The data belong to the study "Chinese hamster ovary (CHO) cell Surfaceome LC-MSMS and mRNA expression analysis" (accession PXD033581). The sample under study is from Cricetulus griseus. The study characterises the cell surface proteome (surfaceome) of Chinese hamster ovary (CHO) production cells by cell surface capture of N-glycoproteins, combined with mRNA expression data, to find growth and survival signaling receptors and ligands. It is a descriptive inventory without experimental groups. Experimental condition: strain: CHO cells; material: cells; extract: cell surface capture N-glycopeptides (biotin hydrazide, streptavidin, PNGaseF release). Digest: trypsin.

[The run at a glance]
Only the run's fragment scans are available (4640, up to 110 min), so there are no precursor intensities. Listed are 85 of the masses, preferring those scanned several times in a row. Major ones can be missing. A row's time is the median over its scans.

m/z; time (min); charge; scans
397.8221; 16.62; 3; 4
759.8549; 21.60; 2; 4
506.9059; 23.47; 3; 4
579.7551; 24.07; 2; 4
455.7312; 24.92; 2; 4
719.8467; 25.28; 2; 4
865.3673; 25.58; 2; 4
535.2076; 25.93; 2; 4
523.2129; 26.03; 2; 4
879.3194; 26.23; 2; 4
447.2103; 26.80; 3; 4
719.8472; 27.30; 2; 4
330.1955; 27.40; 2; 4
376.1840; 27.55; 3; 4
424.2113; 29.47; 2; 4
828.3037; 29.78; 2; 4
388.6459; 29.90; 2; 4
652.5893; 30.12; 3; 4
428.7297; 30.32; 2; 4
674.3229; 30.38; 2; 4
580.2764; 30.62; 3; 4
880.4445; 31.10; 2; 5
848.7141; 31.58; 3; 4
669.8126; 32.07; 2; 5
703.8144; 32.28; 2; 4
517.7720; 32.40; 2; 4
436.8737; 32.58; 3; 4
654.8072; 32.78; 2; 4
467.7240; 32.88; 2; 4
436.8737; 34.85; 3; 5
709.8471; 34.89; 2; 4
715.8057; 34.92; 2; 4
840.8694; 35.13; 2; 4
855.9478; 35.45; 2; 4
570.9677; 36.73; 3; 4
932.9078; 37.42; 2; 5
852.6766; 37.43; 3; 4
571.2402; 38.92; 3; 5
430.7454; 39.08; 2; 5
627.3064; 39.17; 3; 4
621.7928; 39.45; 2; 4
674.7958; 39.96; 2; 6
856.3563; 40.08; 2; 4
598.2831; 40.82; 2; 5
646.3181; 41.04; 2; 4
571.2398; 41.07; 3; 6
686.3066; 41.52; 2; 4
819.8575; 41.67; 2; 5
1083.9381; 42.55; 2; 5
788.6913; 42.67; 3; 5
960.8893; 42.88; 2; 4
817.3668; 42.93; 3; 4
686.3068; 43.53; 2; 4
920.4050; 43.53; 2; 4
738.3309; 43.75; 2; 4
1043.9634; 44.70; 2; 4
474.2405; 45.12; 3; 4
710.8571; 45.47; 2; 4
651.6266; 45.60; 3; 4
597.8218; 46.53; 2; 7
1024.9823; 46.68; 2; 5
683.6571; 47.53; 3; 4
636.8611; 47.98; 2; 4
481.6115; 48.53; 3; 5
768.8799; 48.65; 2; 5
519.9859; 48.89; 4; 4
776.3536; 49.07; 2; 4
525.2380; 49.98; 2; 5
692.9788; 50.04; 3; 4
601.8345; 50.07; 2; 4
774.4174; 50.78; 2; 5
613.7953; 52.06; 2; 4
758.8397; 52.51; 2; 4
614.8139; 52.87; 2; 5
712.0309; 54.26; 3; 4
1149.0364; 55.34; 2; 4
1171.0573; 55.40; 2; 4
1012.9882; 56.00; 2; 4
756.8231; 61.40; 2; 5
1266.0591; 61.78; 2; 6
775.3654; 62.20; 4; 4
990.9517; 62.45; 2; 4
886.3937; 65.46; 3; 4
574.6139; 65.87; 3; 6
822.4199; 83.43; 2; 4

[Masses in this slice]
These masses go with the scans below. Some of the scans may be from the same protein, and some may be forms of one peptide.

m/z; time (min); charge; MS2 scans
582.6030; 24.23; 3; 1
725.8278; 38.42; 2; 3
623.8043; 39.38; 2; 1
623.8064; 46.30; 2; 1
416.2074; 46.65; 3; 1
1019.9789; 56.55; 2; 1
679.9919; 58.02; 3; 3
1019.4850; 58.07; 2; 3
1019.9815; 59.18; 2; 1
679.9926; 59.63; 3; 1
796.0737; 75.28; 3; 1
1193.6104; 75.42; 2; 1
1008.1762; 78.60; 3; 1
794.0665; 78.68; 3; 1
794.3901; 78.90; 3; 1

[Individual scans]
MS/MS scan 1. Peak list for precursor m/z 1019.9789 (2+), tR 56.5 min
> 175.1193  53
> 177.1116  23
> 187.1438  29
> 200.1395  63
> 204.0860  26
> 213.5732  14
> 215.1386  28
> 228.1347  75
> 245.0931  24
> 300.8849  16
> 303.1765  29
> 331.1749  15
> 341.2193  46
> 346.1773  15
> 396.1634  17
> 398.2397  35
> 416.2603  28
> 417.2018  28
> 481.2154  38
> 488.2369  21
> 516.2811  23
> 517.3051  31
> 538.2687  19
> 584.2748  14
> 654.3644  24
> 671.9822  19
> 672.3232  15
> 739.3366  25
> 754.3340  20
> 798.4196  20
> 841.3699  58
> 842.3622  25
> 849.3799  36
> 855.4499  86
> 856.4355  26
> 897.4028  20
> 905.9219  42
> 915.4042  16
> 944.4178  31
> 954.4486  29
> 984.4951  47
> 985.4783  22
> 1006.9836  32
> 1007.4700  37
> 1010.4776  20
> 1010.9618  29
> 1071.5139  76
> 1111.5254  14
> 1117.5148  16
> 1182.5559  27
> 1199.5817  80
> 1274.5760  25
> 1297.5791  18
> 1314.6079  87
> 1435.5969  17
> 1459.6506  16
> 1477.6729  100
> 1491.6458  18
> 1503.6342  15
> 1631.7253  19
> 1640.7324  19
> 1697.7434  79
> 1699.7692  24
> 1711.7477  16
Peaks accounted for: y1 +R = 175.1193; y2 +Q = 303.1765; y3 +I = 416.2603; y4 +T = 517.3051; y5 +H = 654.3644; y7 +GS = 798.4196; y8 +G = 855.4499; y9 +E = 984.4951; y10 +S = 1071.5139; y11 +Q = 1199.5817; y12 +N(deam) = 1314.6079; y13 +Y = 1477.6729; y13²⁺ = 739.3366; y14 +Y = 1640.7324; y15 +G = 1697.7434; y15²⁺ = 849.3799; y16²⁺ +L = 905.9219; b2 +NL = 228.1347; b3 +L = 341.2193; b4 +G = 398.2397; b12 = 1297.5791; y11-NH3 = 1182.5559; y13-H2O = 1459.6506; y16-NH3²⁺ = 897.4028; b14-H2O = 1503.6342; a2 = 200.1395; p-H2O²⁺ = 1010.4776; p-NH3²⁺ = 1010.9618; int. TI-CO = 187.1438; int. TI = 215.1386
Top candidate: NLLGYYN(deam)QSEGGSHTIQR isolated at M+1
How sure: fairly confident
From: Ig-like domain-containing protein (A0A8C2LBJ2)

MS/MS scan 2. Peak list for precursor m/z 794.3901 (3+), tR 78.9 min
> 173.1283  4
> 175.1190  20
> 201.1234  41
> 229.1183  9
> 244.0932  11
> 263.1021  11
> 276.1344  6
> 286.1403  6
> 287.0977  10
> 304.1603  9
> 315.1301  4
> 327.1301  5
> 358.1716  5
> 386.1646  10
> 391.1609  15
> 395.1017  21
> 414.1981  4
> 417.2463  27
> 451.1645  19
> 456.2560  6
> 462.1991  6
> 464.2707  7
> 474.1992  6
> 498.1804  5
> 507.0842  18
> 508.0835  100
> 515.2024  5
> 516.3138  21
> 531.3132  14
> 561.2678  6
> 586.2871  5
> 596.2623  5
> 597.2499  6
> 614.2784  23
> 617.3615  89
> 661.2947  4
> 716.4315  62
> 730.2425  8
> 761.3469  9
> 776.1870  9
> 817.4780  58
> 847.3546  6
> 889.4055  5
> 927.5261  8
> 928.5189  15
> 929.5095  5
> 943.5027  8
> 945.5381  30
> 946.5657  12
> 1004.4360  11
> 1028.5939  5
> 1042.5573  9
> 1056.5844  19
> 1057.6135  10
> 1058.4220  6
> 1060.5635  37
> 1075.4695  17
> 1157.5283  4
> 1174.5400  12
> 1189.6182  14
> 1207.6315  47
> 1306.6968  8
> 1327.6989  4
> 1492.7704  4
Peaks accounted for: y1 +R = 175.1190; y2 +E = 304.1603; y3 +I = 417.2463; y4 +V = 516.3138; y5 +T = 617.3615; y6 +V = 716.4315; y7 +T = 817.4780; y8 +Q = 945.5381; y9 +N(deam) = 1060.5635; y10 +F = 1207.6315; y11 +V = 1306.6968; y13 +DA = 1492.7704; b2 +DL = 229.1183; b6 = 614.2784; b7 +F = 761.3469; b8 +Q = 889.4055; b9 +D = 1004.4360; b10 +A = 1075.4695; b11 +V = 1174.5400; y8-H2O = 927.5261; y8-NH3 = 928.5189; y8-H2O²⁺ = 464.2707; y9-H2O = 1042.5573; y10-H2O = 1189.6182; b5-NH3 = 498.1804; b6-H2O = 596.2623; b6-NH3 = 597.2499; a2 = 201.1234; a6 = 586.2871; int. QD = 244.0932; int. FN(deam) = 263.1021; int. FQ = 276.1344; int. LN(deam)G = 286.1403; int. N(deam)GN = 287.0977; int. QDA = 315.1301; int. N(deam)GNV = 386.1646; int. FQD = 391.1609; int. QDAV = 414.1981; int. FQDA = 462.1991
Top candidate: DLN(deam)GNVFQDAVFN(deam)QTVTVIER
How sure: fairly confident
Alternative assignments: DLNGN(deam)VFQDAVFN(deam)QTVTVIER (doubtful)
The doubt is over which residue is modified.
From: Cancer-associated gene 1 protein-like (I79_008472, G3HD93)

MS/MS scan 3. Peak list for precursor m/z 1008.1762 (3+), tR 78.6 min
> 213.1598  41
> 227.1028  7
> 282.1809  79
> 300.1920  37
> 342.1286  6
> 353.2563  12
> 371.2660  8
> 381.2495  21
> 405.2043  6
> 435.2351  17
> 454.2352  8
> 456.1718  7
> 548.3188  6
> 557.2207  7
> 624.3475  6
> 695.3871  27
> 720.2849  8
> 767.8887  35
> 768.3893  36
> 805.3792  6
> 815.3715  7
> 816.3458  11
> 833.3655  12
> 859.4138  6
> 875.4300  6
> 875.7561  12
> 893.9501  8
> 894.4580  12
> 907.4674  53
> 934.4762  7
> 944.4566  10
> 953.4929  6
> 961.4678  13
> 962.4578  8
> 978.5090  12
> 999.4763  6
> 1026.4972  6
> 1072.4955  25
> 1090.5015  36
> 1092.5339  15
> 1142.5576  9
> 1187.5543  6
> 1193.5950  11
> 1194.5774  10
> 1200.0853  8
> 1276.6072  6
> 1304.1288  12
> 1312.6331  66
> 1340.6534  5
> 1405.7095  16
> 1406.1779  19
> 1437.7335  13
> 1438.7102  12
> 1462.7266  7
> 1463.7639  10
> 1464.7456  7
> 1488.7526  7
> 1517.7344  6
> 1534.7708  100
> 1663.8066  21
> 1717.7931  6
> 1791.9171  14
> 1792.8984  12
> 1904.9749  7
Peaks accounted for: y3 +PYR = 435.2351; y4 +L = 548.3188; y5 +F = 695.3871; y7 +PD = 907.4674; y7²⁺ = 454.2352; y8 +A = 978.5090; y9 +N = 1092.5339; y10 +T = 1193.5950; y11 +F = 1340.6534; y12 +P = 1437.7335; y13 +P = 1534.7708; y13²⁺ = 767.8887; y14 +E = 1663.8066; y15 +K = 1791.9171; y16 +L = 1904.9749; y19²⁺ +N(deam)TY = 1142.5576; y22²⁺ +PEN = 1312.6331; y24²⁺ +SV = 1405.7095; b2 +VL = 213.1598; b3 +S = 300.1920; b13 = 1488.7526; y8-NH3 = 961.4678; y13-NH3 = 1517.7344; y22-NH3²⁺ = 1304.1288; b3-H2O = 282.1809; b4-H2O = 381.2495; int. PE = 227.1028; int. PENN(deam) = 456.1718; int. PENN(deam)T = 557.2207; int. PENN(deam)TY = 720.2849; y13²⁺ 13C = 768.3893
Top candidate: VLSVPENN(deam)TYLKEPPFTNAPDFLPYR
How sure: leaning
Alternative assignments: VLSVPEN(deam)NTYLKEPPFTNAPDFLPYR (doubtful)
The doubt is over which residue is modified.
From: Tissue factor (I79_023933, G3IJA0)

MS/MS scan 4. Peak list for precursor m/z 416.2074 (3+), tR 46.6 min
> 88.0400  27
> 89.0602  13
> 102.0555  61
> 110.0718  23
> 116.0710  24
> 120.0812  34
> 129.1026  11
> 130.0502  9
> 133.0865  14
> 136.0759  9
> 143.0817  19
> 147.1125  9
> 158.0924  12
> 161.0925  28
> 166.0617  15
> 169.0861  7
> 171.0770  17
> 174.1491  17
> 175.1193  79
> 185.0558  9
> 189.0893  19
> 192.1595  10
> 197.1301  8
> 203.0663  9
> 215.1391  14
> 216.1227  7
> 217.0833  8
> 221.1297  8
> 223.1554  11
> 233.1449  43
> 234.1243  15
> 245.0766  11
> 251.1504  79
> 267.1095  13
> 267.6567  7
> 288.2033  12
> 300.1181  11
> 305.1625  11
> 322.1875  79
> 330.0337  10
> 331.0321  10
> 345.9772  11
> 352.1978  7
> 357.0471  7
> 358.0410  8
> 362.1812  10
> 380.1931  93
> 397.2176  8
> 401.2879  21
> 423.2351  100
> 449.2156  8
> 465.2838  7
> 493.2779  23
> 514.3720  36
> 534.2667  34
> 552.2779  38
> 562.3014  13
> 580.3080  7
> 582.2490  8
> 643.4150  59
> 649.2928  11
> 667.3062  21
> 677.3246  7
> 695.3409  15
Peaks accounted for: y1 +R = 175.1193; y2 +F = 322.1875; y3 +T = 423.2351; y4 +E = 552.2779; y5 +N(deam) = 667.3062; b2 +LH = 251.1504; b3 +E = 380.1931; b4 +I = 493.2779; b5 +S = 580.3080; b6 +N(deam) = 695.3409; y1-NH3 = 158.0924; y2-NH3 = 305.1625; y4-H2O = 534.2667; y5-H2O = 649.2928; b3-H2O = 362.1812; b5-H2O = 562.3014; b6-H2O = 677.3246; a2 = 223.1554; a3 = 352.1978; a4 = 465.2838; int. SN(deam)-H2O = 185.0558; int. SN(deam) = 203.0663; int. N(deam)E-CO = 217.0833; int. N(deam)E = 245.0766; int. HE = 267.1095; imm(E) = 102.0555; imm(H) = 110.0718; imm(F) = 120.0812
Top candidate: LHEISN(deam)ETFR
How sure: confident
From: Vasorin (Vasn, G3HS71)

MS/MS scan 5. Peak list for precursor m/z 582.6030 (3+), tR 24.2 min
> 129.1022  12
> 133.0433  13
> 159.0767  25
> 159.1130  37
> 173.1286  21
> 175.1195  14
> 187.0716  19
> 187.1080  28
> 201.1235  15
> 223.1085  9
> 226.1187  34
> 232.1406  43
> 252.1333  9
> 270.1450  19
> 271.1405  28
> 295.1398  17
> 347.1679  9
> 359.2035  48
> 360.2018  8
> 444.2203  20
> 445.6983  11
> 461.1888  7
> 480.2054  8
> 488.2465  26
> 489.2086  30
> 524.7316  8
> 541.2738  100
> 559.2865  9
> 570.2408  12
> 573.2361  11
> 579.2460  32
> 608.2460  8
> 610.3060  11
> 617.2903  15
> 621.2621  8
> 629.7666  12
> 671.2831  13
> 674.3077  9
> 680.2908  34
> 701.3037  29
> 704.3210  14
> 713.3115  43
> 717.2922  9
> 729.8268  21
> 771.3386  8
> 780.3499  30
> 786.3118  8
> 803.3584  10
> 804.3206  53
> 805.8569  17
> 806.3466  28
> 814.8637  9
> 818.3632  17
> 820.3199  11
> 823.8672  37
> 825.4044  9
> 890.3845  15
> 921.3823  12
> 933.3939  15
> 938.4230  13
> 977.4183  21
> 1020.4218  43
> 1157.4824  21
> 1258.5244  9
Peaks accounted for: y1 +R = 175.1195; y3 +PS = 359.2035; y4 +E = 488.2465; y5 +E = 617.2903; y6 +S = 704.3210; y7 +N = 818.3632; y8 +N(deam) = 933.3939; y9 +S = 1020.4218; y10 +H = 1157.4824; y10²⁺ = 579.2460; y11 +T = 1258.5244; y11²⁺ = 629.7666; y12²⁺ +T = 680.2908; y13²⁺ +V = 729.8268; y14²⁺ +T = 780.3499; y15²⁺ +S = 823.8672; b2 +VS = 187.1080; y10-H2O²⁺ = 570.2408; y12-H2O²⁺ = 671.2831; y14-H2O²⁺ = 771.3386; y15-H2O²⁺ = 814.8637; b3-H2O = 270.1450; b12-NH3²⁺ = 621.2621; a2 = 159.1130; int. TV-CO = 173.1286; int. TV = 201.1235
Top candidate: VSTVTTHSN(deam)NSEEPSR
How sure: confident
From: Clusterin (Clu, G3HNJ3)

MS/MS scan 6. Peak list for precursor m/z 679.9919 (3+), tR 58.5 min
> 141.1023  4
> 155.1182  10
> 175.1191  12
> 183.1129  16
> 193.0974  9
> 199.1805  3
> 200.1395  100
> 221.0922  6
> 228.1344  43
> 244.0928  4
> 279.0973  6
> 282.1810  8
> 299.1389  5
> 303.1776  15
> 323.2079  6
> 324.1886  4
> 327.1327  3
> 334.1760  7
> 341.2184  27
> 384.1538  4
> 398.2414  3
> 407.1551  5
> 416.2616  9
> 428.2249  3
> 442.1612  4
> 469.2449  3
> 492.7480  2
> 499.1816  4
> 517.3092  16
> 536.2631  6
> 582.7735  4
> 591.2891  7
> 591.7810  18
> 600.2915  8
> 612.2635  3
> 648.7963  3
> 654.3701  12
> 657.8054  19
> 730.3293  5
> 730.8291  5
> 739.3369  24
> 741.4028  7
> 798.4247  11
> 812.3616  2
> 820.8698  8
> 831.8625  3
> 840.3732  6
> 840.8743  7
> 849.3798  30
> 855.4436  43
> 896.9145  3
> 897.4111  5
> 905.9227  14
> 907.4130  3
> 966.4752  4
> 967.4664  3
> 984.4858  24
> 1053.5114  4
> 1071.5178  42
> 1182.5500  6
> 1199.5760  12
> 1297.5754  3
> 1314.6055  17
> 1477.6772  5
Peaks accounted for: y1 +R = 175.1191; y2 +Q = 303.1776; y3 +I = 416.2616; y4 +T = 517.3092; y5 +H = 654.3701; y6 +S = 741.4028; y7 +G = 798.4247; y8 +G = 855.4436; y8²⁺ = 428.2249; y9 +E = 984.4858; y9²⁺ = 492.7480; y10 +S = 1071.5178; y10²⁺ = 536.2631; y11 +Q = 1199.5760; y11²⁺ = 600.2915; y12 +N(deam) = 1314.6055; y12²⁺ = 657.8054; y13 +Y = 1477.6772; y13²⁺ = 739.3369; y14²⁺ +Y = 820.8698; y15²⁺ +G = 849.3798; y16²⁺ +L = 905.9227; b2 +NL = 228.1344; b3 +L = 341.2184; b4 +G = 398.2414; b12 = 1297.5754; y9-H2O = 966.4752; y10-H2O = 1053.5114; y11-NH3 = 1182.5500; y11-H2O²⁺ = 591.2891; y11-NH3²⁺ = 591.7810; y12-H2O²⁺ = 648.7963; y13-H2O²⁺ = 730.3293; y13-NH3²⁺ = 730.8291; y14-NH3²⁺ = 812.3616; y15-H2O²⁺ = 840.3732; y15-NH3²⁺ = 840.8743; y16-H2O²⁺ = 896.9145; y16-NH3²⁺ = 897.4111; b3-H2O = 323.2079; b3-NH3 = 324.1886; a2 = 200.1395; int. GY-CO = 193.0974; int. GY = 221.0922; int. N(deam)Q = 244.0928; int. YN(deam) = 279.0973; int. YY-CO = 299.1389; int. YY = 327.1327; int. LGY = 334.1760; int. GYY = 384.1538; int. YN(deam)Q = 407.1551; int. YYN(deam) = 442.1612; int. GYYN(deam) = 499.1816
Top candidate: NLLGYYN(deam)QSEGGSHTIQR
How sure: confident
From: Ig-like domain-containing protein (A0A8C2LBJ2)

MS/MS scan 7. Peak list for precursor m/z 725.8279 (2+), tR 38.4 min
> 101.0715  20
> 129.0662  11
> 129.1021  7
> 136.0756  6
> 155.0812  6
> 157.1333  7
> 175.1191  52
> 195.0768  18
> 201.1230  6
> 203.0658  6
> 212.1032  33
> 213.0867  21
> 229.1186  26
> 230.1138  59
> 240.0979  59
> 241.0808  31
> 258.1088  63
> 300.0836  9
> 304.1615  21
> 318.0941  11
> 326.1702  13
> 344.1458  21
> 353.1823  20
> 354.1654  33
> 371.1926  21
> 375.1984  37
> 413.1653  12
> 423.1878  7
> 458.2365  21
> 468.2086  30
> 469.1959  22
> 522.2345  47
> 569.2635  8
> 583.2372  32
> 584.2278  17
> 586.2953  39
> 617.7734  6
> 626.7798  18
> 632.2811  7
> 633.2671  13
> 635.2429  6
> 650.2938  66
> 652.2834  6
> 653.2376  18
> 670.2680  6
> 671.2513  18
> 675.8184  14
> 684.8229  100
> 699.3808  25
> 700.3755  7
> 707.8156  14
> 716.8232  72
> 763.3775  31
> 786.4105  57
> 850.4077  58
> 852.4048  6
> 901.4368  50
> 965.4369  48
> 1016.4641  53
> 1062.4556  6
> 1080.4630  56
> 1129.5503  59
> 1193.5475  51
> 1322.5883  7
Peaks accounted for: y1 +R = 175.1191; y2 +E = 304.1615; y3 +A = 375.1984; y4 +M(ox) = 522.2345; y5 +Q = 650.2938; y6 +L = 763.3775; y7 +S = 850.4077; y8 +D = 965.4369; y9 +N(deam) = 1080.4630; y10 +L = 1193.5475; y11 +E = 1322.5883; b2 +QE = 258.1088; b3 +L = 371.1926; y4-CH4SO = 458.2365; y5-CH4SO = 586.2953; y5-H2O = 632.2811; y5-NH3 = 633.2671; y6-CH4SO = 699.3808; y7-CH4SO = 786.4105; y8-CH4SO = 901.4368; y9-CH4SO = 1016.4641; y9-H2O = 1062.4556; y10-CH4SO = 1129.5503; b2-H2O = 240.0979; b2-NH3 = 241.0808; b3-H2O = 353.1823; b3-NH3 = 354.1654; b4-H2O = 468.2086; b4-NH3 = 469.1959; b5-H2O = 583.2372; b6-H2O = 670.2680; b6-NH3 = 671.2513; a1 = 101.0715; a2 = 230.1138; p-H2O²⁺ = 716.8232; int. SL = 201.1230; int. DS = 203.0658; int. LN(deam) = 229.1186; int. N(deam)DS-H2O = 300.0836; int. N(deam)DS = 318.0941; int. LN(deam)D = 344.1458
Top candidate: QELN(deam)DSLQM(ox)AER
How sure: confident
From: Clusterin (Clu, G3HNJ3)

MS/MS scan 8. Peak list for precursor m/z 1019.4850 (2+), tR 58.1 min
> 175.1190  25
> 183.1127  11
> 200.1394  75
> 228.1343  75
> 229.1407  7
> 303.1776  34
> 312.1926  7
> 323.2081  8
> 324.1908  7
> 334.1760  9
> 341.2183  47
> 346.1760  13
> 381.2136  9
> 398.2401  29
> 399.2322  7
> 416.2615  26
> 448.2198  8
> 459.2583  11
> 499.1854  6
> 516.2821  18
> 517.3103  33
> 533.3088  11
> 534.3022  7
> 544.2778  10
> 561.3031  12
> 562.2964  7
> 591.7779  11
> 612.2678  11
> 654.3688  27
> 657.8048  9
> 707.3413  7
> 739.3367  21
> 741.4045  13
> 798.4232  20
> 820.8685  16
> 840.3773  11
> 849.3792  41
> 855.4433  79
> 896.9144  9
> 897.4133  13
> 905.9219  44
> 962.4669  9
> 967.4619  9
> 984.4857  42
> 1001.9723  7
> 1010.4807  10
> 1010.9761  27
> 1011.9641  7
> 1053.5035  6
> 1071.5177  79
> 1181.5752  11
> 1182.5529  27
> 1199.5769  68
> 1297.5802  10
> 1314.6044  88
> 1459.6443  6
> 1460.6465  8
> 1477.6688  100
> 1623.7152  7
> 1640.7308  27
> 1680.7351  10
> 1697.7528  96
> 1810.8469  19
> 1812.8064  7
The same neutral mass as scan 6, at another charge and at about the same time. The peaks in common include scan 6's y11, y12, y12²⁺, y13, y13²⁺, y14²⁺, y15²⁺ and y16²⁺.
Peaks accounted for: y1 +R = 175.1190; y2 +Q = 303.1776; y3 +I = 416.2615; y4 +T = 517.3103; y5 +H = 654.3688; y6 +S = 741.4045; y7 +G = 798.4232; y8 +G = 855.4433; y9 +E = 984.4857; y10 +S = 1071.5177; y11 +Q = 1199.5769; y12 +N(deam) = 1314.6044; y12²⁺ = 657.8048; y13 +Y = 1477.6688; y13²⁺ = 739.3367; y14 +Y = 1640.7308; y14²⁺ = 820.8685; y15 +G = 1697.7528; y15²⁺ = 849.3792; y16 +L = 1810.8469; y16²⁺ = 905.9219; y17²⁺ +L = 962.4669; b2 +NL = 228.1343; b3 +L = 341.2183; b4 +G = 398.2401; b5 +Y = 561.3031; b12 = 1297.5802; y3-NH3 = 399.2322; y10-H2O = 1053.5035; y11-H2O = 1181.5752; y11-NH3 = 1182.5529; y11-NH3²⁺ = 591.7779; y13-H2O = 1459.6443; y13-NH3 = 1460.6465; y14-NH3 = 1623.7152; y15-NH3 = 1680.7351; y15-H2O²⁺ = 840.3773; y16-H2O²⁺ = 896.9144; y16-NH3²⁺ = 897.4133; b3-H2O = 323.2081; b3-NH3 = 324.1908; b4-NH3 = 381.2136; b5-NH3 = 544.2778; b6-NH3 = 707.3413; a2 = 200.1394; a5 = 533.3088; p-H2O²⁺ = 1010.4807; p-NH3²⁺ = 1010.9761; int. LGY = 334.1760; int. GYYN(deam) = 499.1854
Top candidate: NLLGYYN(deam)QSEGGSHTIQR
How sure: confident
From: Ig-like domain-containing protein (A0A8C2LBJ2)

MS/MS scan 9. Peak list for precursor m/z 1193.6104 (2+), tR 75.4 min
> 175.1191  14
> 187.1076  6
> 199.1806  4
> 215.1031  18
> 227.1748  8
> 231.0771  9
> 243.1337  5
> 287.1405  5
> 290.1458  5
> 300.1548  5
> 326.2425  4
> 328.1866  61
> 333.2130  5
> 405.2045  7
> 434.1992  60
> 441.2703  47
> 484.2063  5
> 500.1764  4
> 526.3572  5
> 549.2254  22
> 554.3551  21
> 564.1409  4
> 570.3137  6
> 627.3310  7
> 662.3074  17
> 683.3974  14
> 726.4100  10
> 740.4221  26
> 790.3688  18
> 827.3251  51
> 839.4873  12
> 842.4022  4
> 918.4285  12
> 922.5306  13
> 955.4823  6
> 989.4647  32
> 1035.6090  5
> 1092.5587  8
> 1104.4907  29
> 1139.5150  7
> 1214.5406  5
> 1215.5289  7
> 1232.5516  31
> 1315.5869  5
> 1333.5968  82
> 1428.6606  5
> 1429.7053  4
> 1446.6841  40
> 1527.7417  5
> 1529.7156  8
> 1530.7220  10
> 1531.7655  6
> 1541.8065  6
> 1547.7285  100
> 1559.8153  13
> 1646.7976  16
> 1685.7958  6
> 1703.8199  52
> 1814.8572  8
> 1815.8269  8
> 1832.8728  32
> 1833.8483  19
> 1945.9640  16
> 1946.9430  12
Peaks accounted for: y1 +R = 175.1191; y2 +D = 290.1458; y4 +GS = 434.1992; y5 +N(deam) = 549.2254; y6 +L = 662.3074; y7 +Q = 790.3688; y8 +Q = 918.4285; y9 +A = 989.4647; y10 +D = 1104.4907; y11 +Q = 1232.5516; y12 +T = 1333.5968; y13 +L = 1446.6841; y14 +T = 1547.7285; y15 +V = 1646.7976; y16 +G = 1703.8199; y17 +E = 1832.8728; b2 +DV = 215.1031; b3 +L = 328.1866; b4 +L = 441.2703; b5 +L = 554.3551; b6 +E = 683.3974; b7 +G = 740.4221; b8 +V = 839.4873; y11-H2O = 1214.5406; y11-NH3 = 1215.5289; y12-H2O = 1315.5869; y13-H2O = 1428.6606; y14-H2O = 1529.7156; y16-H2O = 1685.7958; y17-H2O = 1814.8572; y17-NH3 = 1815.8269; b9-H2O = 922.5306; b10-H2O = 1035.6090; a2 = 187.1076; a5 = 526.3572; int. LL-CO = 199.1806; int. LL = 227.1748; int. LE = 243.1337; int. LEG = 300.1548; int. VLL = 326.2425; y14-H2O 13C = 1530.7220
Top candidate: DVLLLEGVTLTQDAQQLN(deam)GSDR
How sure: confident
From: procollagen-proline 3-dioxygenase (P3h3, A0A8C2LBU3)

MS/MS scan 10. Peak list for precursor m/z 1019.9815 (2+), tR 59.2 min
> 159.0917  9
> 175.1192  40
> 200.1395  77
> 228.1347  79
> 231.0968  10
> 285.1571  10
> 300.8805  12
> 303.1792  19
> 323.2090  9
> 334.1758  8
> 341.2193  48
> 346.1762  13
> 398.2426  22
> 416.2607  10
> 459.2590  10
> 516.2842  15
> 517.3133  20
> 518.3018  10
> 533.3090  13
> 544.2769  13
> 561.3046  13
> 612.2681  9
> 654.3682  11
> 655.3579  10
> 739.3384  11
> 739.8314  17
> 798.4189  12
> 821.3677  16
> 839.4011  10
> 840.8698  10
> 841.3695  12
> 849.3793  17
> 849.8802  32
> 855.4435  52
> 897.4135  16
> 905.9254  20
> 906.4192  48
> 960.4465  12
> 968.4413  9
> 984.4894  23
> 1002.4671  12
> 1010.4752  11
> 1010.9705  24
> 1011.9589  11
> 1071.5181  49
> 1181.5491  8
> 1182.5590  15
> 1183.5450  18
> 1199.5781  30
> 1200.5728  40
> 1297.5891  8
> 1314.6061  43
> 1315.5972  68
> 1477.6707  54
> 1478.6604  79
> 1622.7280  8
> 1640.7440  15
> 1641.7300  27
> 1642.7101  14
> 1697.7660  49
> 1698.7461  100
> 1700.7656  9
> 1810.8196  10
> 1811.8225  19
Against scan 8, the neutral mass is about 0.99 Da heavier. The peaks in common include scan 8's y2, y3, y4, y5, y7, y8, y9 and y10. Moved by the same mass, divided by the ion's charge: scan 8's y11 to 1200.5728, y12 to 1315.5972, y13 to 1478.6604, y13²⁺ to 739.8314, y14 to 1641.7300.
Peaks accounted for: y1 +R = 175.1192; y2 +Q = 303.1792; y3 +I = 416.2607; y4 +T = 517.3133; y5 +H = 654.3682; y7 +GS = 798.4189; y8 +G = 855.4435; y9 +E = 984.4894; y10 +S = 1071.5181; y11 +Q(deam) = 1200.5728; y12 +N(deam) = 1315.5972; y13 +Y = 1478.6604; y13²⁺ = 739.8314; y14 +Y = 1641.7300; y14²⁺ = 821.3677; y15 +G = 1698.7461; y15²⁺ = 849.8802; y16 +L = 1811.8225; y16²⁺ = 906.4192; b2 +NL = 228.1347; b3 +L = 341.2193; b4 +G = 398.2426; b5 +Y = 561.3046; b7 +YN(deam) = 839.4011; b8 +Q(deam) = 968.4413; y11-H2O = 1182.5590; y11-NH3 = 1183.5450; y12-H2O = 1297.5891; y15-H2O²⁺ = 840.8698; y15-NH3²⁺ = 841.3695; y16-H2O²⁺ = 897.4135; b3-H2O = 323.2090; b5-NH3 = 544.2769; a2 = 200.1395; a5 = 533.3090; p-H2O²⁺ = 1010.9705; int. LGY = 334.1758
Top candidate: NLLGYYN(deam)Q(deam)SEGGSHTIQR
How sure: confident
From: Ig-like domain-containing protein (A0A8C2LBJ2)

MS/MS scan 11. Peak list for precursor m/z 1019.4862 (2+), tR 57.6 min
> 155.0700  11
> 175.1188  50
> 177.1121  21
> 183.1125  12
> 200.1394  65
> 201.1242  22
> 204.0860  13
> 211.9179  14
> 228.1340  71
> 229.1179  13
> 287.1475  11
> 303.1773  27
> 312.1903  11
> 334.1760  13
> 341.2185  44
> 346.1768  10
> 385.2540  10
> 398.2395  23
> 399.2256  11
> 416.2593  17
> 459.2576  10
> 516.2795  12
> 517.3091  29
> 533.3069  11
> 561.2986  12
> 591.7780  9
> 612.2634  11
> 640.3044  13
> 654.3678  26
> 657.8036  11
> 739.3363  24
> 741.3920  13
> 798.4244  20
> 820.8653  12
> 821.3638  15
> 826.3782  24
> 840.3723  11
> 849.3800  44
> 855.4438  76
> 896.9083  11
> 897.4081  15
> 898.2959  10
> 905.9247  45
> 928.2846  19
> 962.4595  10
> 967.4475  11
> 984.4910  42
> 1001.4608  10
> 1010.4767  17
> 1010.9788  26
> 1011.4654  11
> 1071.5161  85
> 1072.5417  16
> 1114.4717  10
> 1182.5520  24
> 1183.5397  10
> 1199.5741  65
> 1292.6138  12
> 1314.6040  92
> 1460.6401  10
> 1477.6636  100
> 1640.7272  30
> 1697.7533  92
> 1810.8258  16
The same precursor as scan 8. The peaks in common include scan 8's y13²⁺, y14, y14²⁺, y15, y15²⁺, y16, y16²⁺ and y17²⁺.
Peaks accounted for: y1 +R = 175.1188; y2 +Q = 303.1773; y3 +I = 416.2593; y4 +T = 517.3091; y5 +H = 654.3678; y6 +S = 741.3920; y7 +G = 798.4244; y8 +G = 855.4438; y9 +E = 984.4910; y10 +S = 1071.5161; y11 +Q = 1199.5741; y12 +N(deam) = 1314.6040; y12²⁺ = 657.8036; y13 +Y = 1477.6636; y13²⁺ = 739.3363; y14 +Y = 1640.7272; y14²⁺ = 820.8653; y15 +G = 1697.7533; y15²⁺ = 849.3800; y16 +L = 1810.8258; y16²⁺ = 905.9247; y17²⁺ +L = 962.4595; b2 +NL = 228.1340; b3 +L = 341.2185; b4 +G = 398.2395; b5 +Y = 561.2986; b8 +YN(deam)Q = 967.4475; y11-NH3 = 1182.5520; y11-NH3²⁺ = 591.7780; y13-NH3 = 1460.6401; y15-H2O²⁺ = 840.3723; y16-H2O²⁺ = 896.9083; y16-NH3²⁺ = 897.4081; a2 = 200.1394; a5 = 533.3069; p-H2O²⁺ = 1010.4767; p-NH3²⁺ = 1010.9788; int. LGY = 334.1760; y14²⁺ 13C = 821.3638
Top candidate: NLLGYYN(deam)QSEGGSHTIQR
How sure: confident
From: Ig-like domain-containing protein (A0A8C2LBJ2)

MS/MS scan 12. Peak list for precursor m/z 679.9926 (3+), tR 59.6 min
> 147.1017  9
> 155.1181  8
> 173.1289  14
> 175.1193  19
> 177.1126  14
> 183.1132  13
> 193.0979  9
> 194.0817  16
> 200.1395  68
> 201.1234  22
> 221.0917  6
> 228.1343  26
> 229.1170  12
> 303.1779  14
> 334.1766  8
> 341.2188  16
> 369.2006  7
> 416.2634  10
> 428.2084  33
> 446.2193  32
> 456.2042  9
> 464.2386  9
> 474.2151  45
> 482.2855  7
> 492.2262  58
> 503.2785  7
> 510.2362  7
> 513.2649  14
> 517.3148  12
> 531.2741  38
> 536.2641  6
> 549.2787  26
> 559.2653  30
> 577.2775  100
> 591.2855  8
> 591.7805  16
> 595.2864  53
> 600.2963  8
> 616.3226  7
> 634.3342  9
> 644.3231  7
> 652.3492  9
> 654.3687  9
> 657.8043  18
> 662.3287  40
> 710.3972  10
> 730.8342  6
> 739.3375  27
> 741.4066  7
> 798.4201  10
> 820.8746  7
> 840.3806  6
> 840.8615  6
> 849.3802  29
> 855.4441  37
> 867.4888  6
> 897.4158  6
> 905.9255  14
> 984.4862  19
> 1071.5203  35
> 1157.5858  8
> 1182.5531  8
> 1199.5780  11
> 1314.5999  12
The same neutral mass as scan 8, at another charge, but 2 min later. Recurring here: that scan's y10, y11, y12, y12²⁺, y13²⁺, y14²⁺, y15²⁺ and y16²⁺.
Peaks accounted for: y1 +R = 175.1193; y2 +Q = 303.1779; y3 +I = 416.2634; y4 +T = 517.3148; y5 +H = 654.3687; y6 +S = 741.4066; y7 +G = 798.4201; y8 +G = 855.4441; y9 +E = 984.4862; y10 +S = 1071.5203; y10²⁺ = 536.2641; y11 +Q = 1199.5780; y11²⁺ = 600.2963; y12 +N(deam) = 1314.5999; y12²⁺ = 657.8043; y13²⁺ +Y = 739.3375; y14²⁺ +Y = 820.8746; y15²⁺ +G = 849.3802; y16²⁺ +L = 905.9255; b2 +NL = 228.1343; b3 +L = 341.2188; y11-NH3 = 1182.5531; y11-H2O²⁺ = 591.2855; y11-NH3²⁺ = 591.7805; y15-H2O²⁺ = 840.3806; y15-NH3²⁺ = 840.8615; y16-NH3²⁺ = 897.4158; a2 = 200.1395; int. GY-CO = 193.0979; int. GY = 221.0917; int. LGY = 334.1766
Top candidate: NLLGYYN(deam)QSEGGSHTIQR
How sure: confident
From: Ig-like domain-containing protein (A0A8C2LBJ2)

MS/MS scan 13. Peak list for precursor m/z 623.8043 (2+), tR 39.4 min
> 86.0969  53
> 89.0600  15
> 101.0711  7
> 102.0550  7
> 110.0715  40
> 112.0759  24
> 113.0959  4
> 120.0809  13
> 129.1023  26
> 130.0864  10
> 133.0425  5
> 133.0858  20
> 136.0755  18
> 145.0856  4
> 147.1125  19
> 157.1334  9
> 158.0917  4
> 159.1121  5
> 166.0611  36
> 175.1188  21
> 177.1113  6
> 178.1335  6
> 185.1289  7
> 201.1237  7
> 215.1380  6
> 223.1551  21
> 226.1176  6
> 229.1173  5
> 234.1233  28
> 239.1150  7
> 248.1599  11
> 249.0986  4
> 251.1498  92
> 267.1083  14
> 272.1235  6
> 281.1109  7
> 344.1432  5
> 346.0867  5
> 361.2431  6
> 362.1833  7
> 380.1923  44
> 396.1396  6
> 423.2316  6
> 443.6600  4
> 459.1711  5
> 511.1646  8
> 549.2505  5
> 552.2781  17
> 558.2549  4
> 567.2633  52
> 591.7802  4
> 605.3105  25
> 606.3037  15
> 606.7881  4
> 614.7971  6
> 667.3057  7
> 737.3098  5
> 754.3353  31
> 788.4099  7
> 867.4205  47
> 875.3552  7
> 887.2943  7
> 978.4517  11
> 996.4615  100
The same neutral mass as scan 4, in a different charge state, but 7 min earlier. Recurring here: that scan's b2, b3, y1, y3, y4 and y5.
Peaks accounted for: y1 +R = 175.1188; y3 +TF = 423.2316; y4 +E = 552.2781; y5 +N(deam) = 667.3057; y6 +S = 754.3353; y7 +I = 867.4205; y8 +E = 996.4615; y9²⁺ +H = 567.2633; b2 +LH = 251.1498; b3 +E = 380.1923; y1-NH3 = 158.0917; y6-NH3 = 737.3098; y8-H2O = 978.4517; y9-H2O²⁺ = 558.2549; b3-H2O = 362.1833; a2 = 223.1551; p-H2O²⁺ = 614.7971; int. IS = 201.1237; int. HE-CO = 239.1150; int. HE-H2O = 249.0986; int. HE = 267.1083; imm(L/I) = 86.0969; imm(E) = 102.0550; imm(H) = 110.0715; imm(F) = 120.0809
Top candidate: LHEISN(deam)ETFR
How sure: confident
From: Vasorin (Vasn, G3HS71)

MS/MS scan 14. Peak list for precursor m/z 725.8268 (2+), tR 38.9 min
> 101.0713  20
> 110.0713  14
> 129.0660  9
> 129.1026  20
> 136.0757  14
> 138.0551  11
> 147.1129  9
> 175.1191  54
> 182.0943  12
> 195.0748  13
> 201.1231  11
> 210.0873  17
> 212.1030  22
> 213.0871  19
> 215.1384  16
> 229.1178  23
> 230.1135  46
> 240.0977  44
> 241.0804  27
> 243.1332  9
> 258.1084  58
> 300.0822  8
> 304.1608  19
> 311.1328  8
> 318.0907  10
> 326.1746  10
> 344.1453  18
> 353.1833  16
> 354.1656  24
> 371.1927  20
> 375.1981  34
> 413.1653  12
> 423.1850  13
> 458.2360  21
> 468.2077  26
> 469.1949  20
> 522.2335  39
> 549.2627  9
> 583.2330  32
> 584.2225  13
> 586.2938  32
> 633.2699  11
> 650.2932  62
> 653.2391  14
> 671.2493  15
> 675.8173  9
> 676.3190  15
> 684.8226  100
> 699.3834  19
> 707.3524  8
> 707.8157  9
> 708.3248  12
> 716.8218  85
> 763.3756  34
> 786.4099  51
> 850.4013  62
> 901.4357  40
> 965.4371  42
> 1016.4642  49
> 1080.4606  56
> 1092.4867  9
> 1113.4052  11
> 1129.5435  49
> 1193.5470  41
The same precursor as scan 7. Recurring here: that scan's y3, y4, y5, y6, y7, y8, y9 and y10.
Peaks accounted for: y1 +R = 175.1191; y2 +E = 304.1608; y3 +A = 375.1981; y4 +M(ox) = 522.2335; y5 +Q = 650.2932; y6 +L = 763.3756; y7 +S = 850.4013; y8 +D = 965.4371; y9 +N(deam) = 1080.4606; y10 +L = 1193.5470; b2 +QE = 258.1084; b3 +L = 371.1927; y4-CH4SO = 458.2360; y5-CH4SO = 586.2938; y5-NH3 = 633.2699; y7-CH4SO = 786.4099; y8-CH4SO = 901.4357; y9-CH4SO = 1016.4642; y10-CH4SO = 1129.5435; b2-H2O = 240.0977; b2-NH3 = 241.0804; b3-H2O = 353.1833; b3-NH3 = 354.1656; b4-H2O = 468.2077; b4-NH3 = 469.1949; b5-H2O = 583.2330; b5-NH3 = 584.2225; b6-NH3 = 671.2493; a1 = 101.0713; a2 = 230.1135; p-H2O²⁺ = 716.8218; int. SL = 201.1231; int. EL-CO = 215.1384; int. LN(deam) = 229.1178; int. EL = 243.1332; int. N(deam)DS-H2O = 300.0822; int. N(deam)DS = 318.0907; int. LN(deam)D = 344.1453
Top candidate: QELN(deam)DSLQM(ox)AER
How sure: confident
From: Clusterin (Clu, G3HNJ3)

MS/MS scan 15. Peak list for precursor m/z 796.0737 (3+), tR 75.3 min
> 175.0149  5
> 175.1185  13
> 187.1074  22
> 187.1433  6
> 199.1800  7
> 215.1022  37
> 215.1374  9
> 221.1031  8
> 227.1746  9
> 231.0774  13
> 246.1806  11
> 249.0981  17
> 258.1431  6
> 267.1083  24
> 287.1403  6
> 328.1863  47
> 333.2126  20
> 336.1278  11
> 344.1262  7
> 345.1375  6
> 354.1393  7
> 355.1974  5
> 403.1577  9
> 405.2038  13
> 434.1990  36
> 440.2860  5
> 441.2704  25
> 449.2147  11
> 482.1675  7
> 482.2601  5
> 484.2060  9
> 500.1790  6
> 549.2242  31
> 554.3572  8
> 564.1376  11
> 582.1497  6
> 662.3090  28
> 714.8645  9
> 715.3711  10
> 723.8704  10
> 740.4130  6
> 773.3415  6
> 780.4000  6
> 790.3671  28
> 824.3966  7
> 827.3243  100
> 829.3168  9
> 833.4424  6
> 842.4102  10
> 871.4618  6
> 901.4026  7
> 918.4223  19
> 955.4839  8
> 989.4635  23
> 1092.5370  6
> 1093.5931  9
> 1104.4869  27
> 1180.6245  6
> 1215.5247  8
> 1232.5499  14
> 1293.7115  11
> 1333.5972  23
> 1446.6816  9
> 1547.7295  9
The same neutral mass as scan 9, at another charge and at about the same time. Shared peaks include that scan's y7, y8, y9, y10, y11, y12, y13 and y14.
Peaks accounted for: y1 +R = 175.1185; y4 +GSD = 434.1990; y5 +N(deam) = 549.2242; y6 +L = 662.3090; y7 +Q = 790.3671; y8 +Q = 918.4223; y9 +A = 989.4635; y10 +D = 1104.4869; y11 +Q = 1232.5499; y12 +T = 1333.5972; y13 +L = 1446.6816; y14 +T = 1547.7295; b2 +DV = 215.1022; b3 +L = 328.1863; b4 +L = 441.2704; b5 +L = 554.3572; b7 +EG = 740.4130; y7-NH3 = 773.3415; y8-NH3 = 901.4026; y11-NH3 = 1215.5247; a2 = 187.1074; int. TL-CO = 187.1433; int. LL-CO = 199.1800; int. TL = 215.1374; int. LL = 227.1746; int. GVT = 258.1431; int. TQD = 345.1375
Top candidate: DVLLLEGVTLTQDAQQLN(deam)GSDR
How sure: confident
From: procollagen-proline 3-dioxygenase (P3h3, A0A8C2LBU3)

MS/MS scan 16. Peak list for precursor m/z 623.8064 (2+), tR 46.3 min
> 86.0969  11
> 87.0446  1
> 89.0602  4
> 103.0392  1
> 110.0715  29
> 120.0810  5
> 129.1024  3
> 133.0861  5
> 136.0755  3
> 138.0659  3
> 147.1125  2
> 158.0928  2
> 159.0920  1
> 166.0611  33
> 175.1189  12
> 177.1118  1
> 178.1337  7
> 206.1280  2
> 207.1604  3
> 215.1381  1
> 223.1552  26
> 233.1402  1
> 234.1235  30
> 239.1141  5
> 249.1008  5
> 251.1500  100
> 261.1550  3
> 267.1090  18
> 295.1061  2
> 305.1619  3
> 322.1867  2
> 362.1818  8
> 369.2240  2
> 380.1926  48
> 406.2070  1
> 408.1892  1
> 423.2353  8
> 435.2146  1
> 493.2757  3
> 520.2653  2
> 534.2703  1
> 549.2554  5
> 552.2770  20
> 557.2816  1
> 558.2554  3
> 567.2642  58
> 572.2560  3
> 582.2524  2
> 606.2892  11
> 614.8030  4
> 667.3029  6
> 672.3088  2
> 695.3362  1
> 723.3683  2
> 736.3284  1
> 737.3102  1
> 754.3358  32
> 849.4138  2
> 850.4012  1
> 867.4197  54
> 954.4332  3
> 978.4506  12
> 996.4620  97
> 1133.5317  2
Same neutral mass as scan 4, in a different charge state and at about the same time. The peaks in common include that scan's b3, b4, b6, y1, y2, y3, y4 and y5.
Peaks accounted for: y1 +R = 175.1189; y2 +F = 322.1867; y3 +T = 423.2353; y4 +E = 552.2770; y5 +N(deam) = 667.3029; y6 +S = 754.3358; y7 +I = 867.4197; y8 +E = 996.4620; y9²⁺ +H = 567.2642; b2 +LH = 251.1500; b3 +E = 380.1926; b4 +I = 493.2757; b6 +SN(deam) = 695.3362; y1-NH3 = 158.0928; y2-NH3 = 305.1619; y3-NH3 = 406.2070; y4-H2O = 534.2703; y6-H2O = 736.3284; y6-NH3 = 737.3102; y7-H2O = 849.4138; y7-NH3 = 850.4012; y8-H2O = 978.4506; y9-H2O²⁺ = 558.2554; b2-H2O = 233.1402; b3-H2O = 362.1818; a2 = 223.1552; p-H2O²⁺ = 614.8030; int. HE-CO = 239.1141; int. HE = 267.1090; imm(L/I) = 86.0969; imm(H) = 110.0715; imm(F) = 120.0810
Top candidate: LHEISN(deam)ETFR
How sure: confident
From: Vasorin (Vasn, G3HS71)

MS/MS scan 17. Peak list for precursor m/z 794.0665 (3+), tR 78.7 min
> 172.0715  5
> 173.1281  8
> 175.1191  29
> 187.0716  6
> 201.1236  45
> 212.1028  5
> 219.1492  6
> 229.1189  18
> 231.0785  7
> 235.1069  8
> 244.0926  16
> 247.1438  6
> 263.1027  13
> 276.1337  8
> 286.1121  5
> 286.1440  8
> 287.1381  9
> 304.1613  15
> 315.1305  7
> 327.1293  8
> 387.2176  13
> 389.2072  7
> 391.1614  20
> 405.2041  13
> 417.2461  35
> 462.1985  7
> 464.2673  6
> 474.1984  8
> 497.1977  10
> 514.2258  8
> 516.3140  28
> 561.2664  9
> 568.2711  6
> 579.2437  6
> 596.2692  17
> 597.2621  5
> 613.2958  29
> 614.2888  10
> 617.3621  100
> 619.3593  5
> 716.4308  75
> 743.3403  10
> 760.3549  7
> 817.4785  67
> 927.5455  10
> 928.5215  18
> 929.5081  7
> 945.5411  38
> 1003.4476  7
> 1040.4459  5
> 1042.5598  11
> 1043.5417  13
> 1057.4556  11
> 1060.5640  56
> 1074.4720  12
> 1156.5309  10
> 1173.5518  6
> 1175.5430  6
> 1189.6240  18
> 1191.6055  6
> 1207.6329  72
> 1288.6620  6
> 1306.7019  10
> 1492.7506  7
Compared with scan 2, this peptide measures about 0.97 Da lighter. Shared peaks include that scan's y4, y5, y6, y7, y8, y9, y10 and y11. Shifted by that mass: scan 2's b6 to 613.2958, b9 to 1003.4476, b11 to 1173.5518.
Peaks accounted for: y1 +R = 175.1191; y2 +E = 304.1613; y3 +I = 417.2461; y4 +V = 516.3140; y5 +T = 617.3621; y6 +V = 716.4308; y7 +T = 817.4785; y8 +Q = 945.5411; y9 +N(deam) = 1060.5640; y10 +F = 1207.6329; y11 +V = 1306.7019; b2 +DL = 229.1189; b5 +NGN = 514.2258; b6 +V = 613.2958; b9 +FQD = 1003.4476; b11 +AV = 1173.5518; y2-NH3 = 287.1381; y8-H2O²⁺ = 464.2673; y9-H2O = 1042.5598; y9-NH3 = 1043.5417; y10-H2O = 1189.6240; b5-NH3 = 497.1977; b6-NH3 = 596.2692; b7-NH3 = 743.3403; b10-NH3 = 1057.4556; b11-NH3 = 1156.5309; a2 = 201.1236; int. NG = 172.0715; int. DA = 187.0716; int. VF-CO = 219.1492; int. FN(deam)-CO = 235.1069; int. QD = 244.0926; int. VF = 247.1438; int. FN(deam) = 263.1027; int. FQ = 276.1337; int. NGN = 286.1121; int. QDA = 315.1305; int. FQD = 391.1614; int. FQDA = 462.1985
Top candidate: DLNGNVFQDAVFN(deam)QTVTVIER
How sure: confident
From: Cancer-associated gene 1 protein-like (I79_008472, G3HD93)

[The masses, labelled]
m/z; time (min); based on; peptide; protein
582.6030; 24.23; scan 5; VSTVTTHSN(deam)NSEEPSR; Clu
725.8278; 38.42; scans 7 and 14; QELN(deam)DSLQM(ox)AER; Clu
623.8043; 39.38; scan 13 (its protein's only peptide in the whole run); LHEISN(deam)ETFR; Vasn (rests on one peptide)
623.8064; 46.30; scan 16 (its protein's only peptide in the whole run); LHEISN(deam)ETFR; Vasn (rests on one peptide)
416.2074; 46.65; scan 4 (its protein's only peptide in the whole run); LHEISN(deam)ETFR; Vasn (rests on one peptide)
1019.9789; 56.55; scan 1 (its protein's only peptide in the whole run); NLLGYYN(deam)QSEGGSHTIQR isolated at M+1; Ig-like domain-containing protein (A0A8C2LBJ2) (rests on one peptide)
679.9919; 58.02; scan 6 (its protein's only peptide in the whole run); NLLGYYN(deam)QSEGGSHTIQR; Ig-like domain-containing protein (A0A8C2LBJ2) (rests on one peptide)
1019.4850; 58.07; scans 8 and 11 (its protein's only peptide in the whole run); NLLGYYN(deam)QSEGGSHTIQR; Ig-like domain-containing protein (A0A8C2LBJ2) (rests on one peptide)
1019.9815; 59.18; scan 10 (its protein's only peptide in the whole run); NLLGYYN(deam)Q(deam)SEGGSHTIQR; Ig-like domain-containing protein (A0A8C2LBJ2) (rests on one peptide)
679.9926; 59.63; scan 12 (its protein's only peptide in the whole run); NLLGYYN(deam)QSEGGSHTIQR; Ig-like domain-containing protein (A0A8C2LBJ2) (rests on one peptide)
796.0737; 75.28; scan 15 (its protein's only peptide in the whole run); DVLLLEGVTLTQDAQQLN(deam)GSDR; P3h3 (rests on one peptide)
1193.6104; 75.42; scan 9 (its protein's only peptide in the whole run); DVLLLEGVTLTQDAQQLN(deam)GSDR; P3h3 (rests on one peptide)
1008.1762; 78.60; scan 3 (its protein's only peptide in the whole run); VLSVPENN(deam)TYLKEPPFTNAPDFLPYR (site uncertain); Tissue factor (G3IJA0) (rests on one peptide)
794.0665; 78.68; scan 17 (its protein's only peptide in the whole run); DLNGNVFQDAVFN(deam)QTVTVIER; Cancer-associated gene 1 protein-like (G3HD93) (rests on one peptide)
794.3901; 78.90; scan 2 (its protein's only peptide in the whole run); DLN(deam)GNVFQDAVFN(deam)QTVTVIER (site uncertain); Cancer-associated gene 1 protein-like (G3HD93) (rests on one peptide)

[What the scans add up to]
- Scans 5, 7 and 14: 2 peptides of Clusterin (Clu, G3HNJ3). These scans cover residues 323-334 and 384-399 of its 447 residues.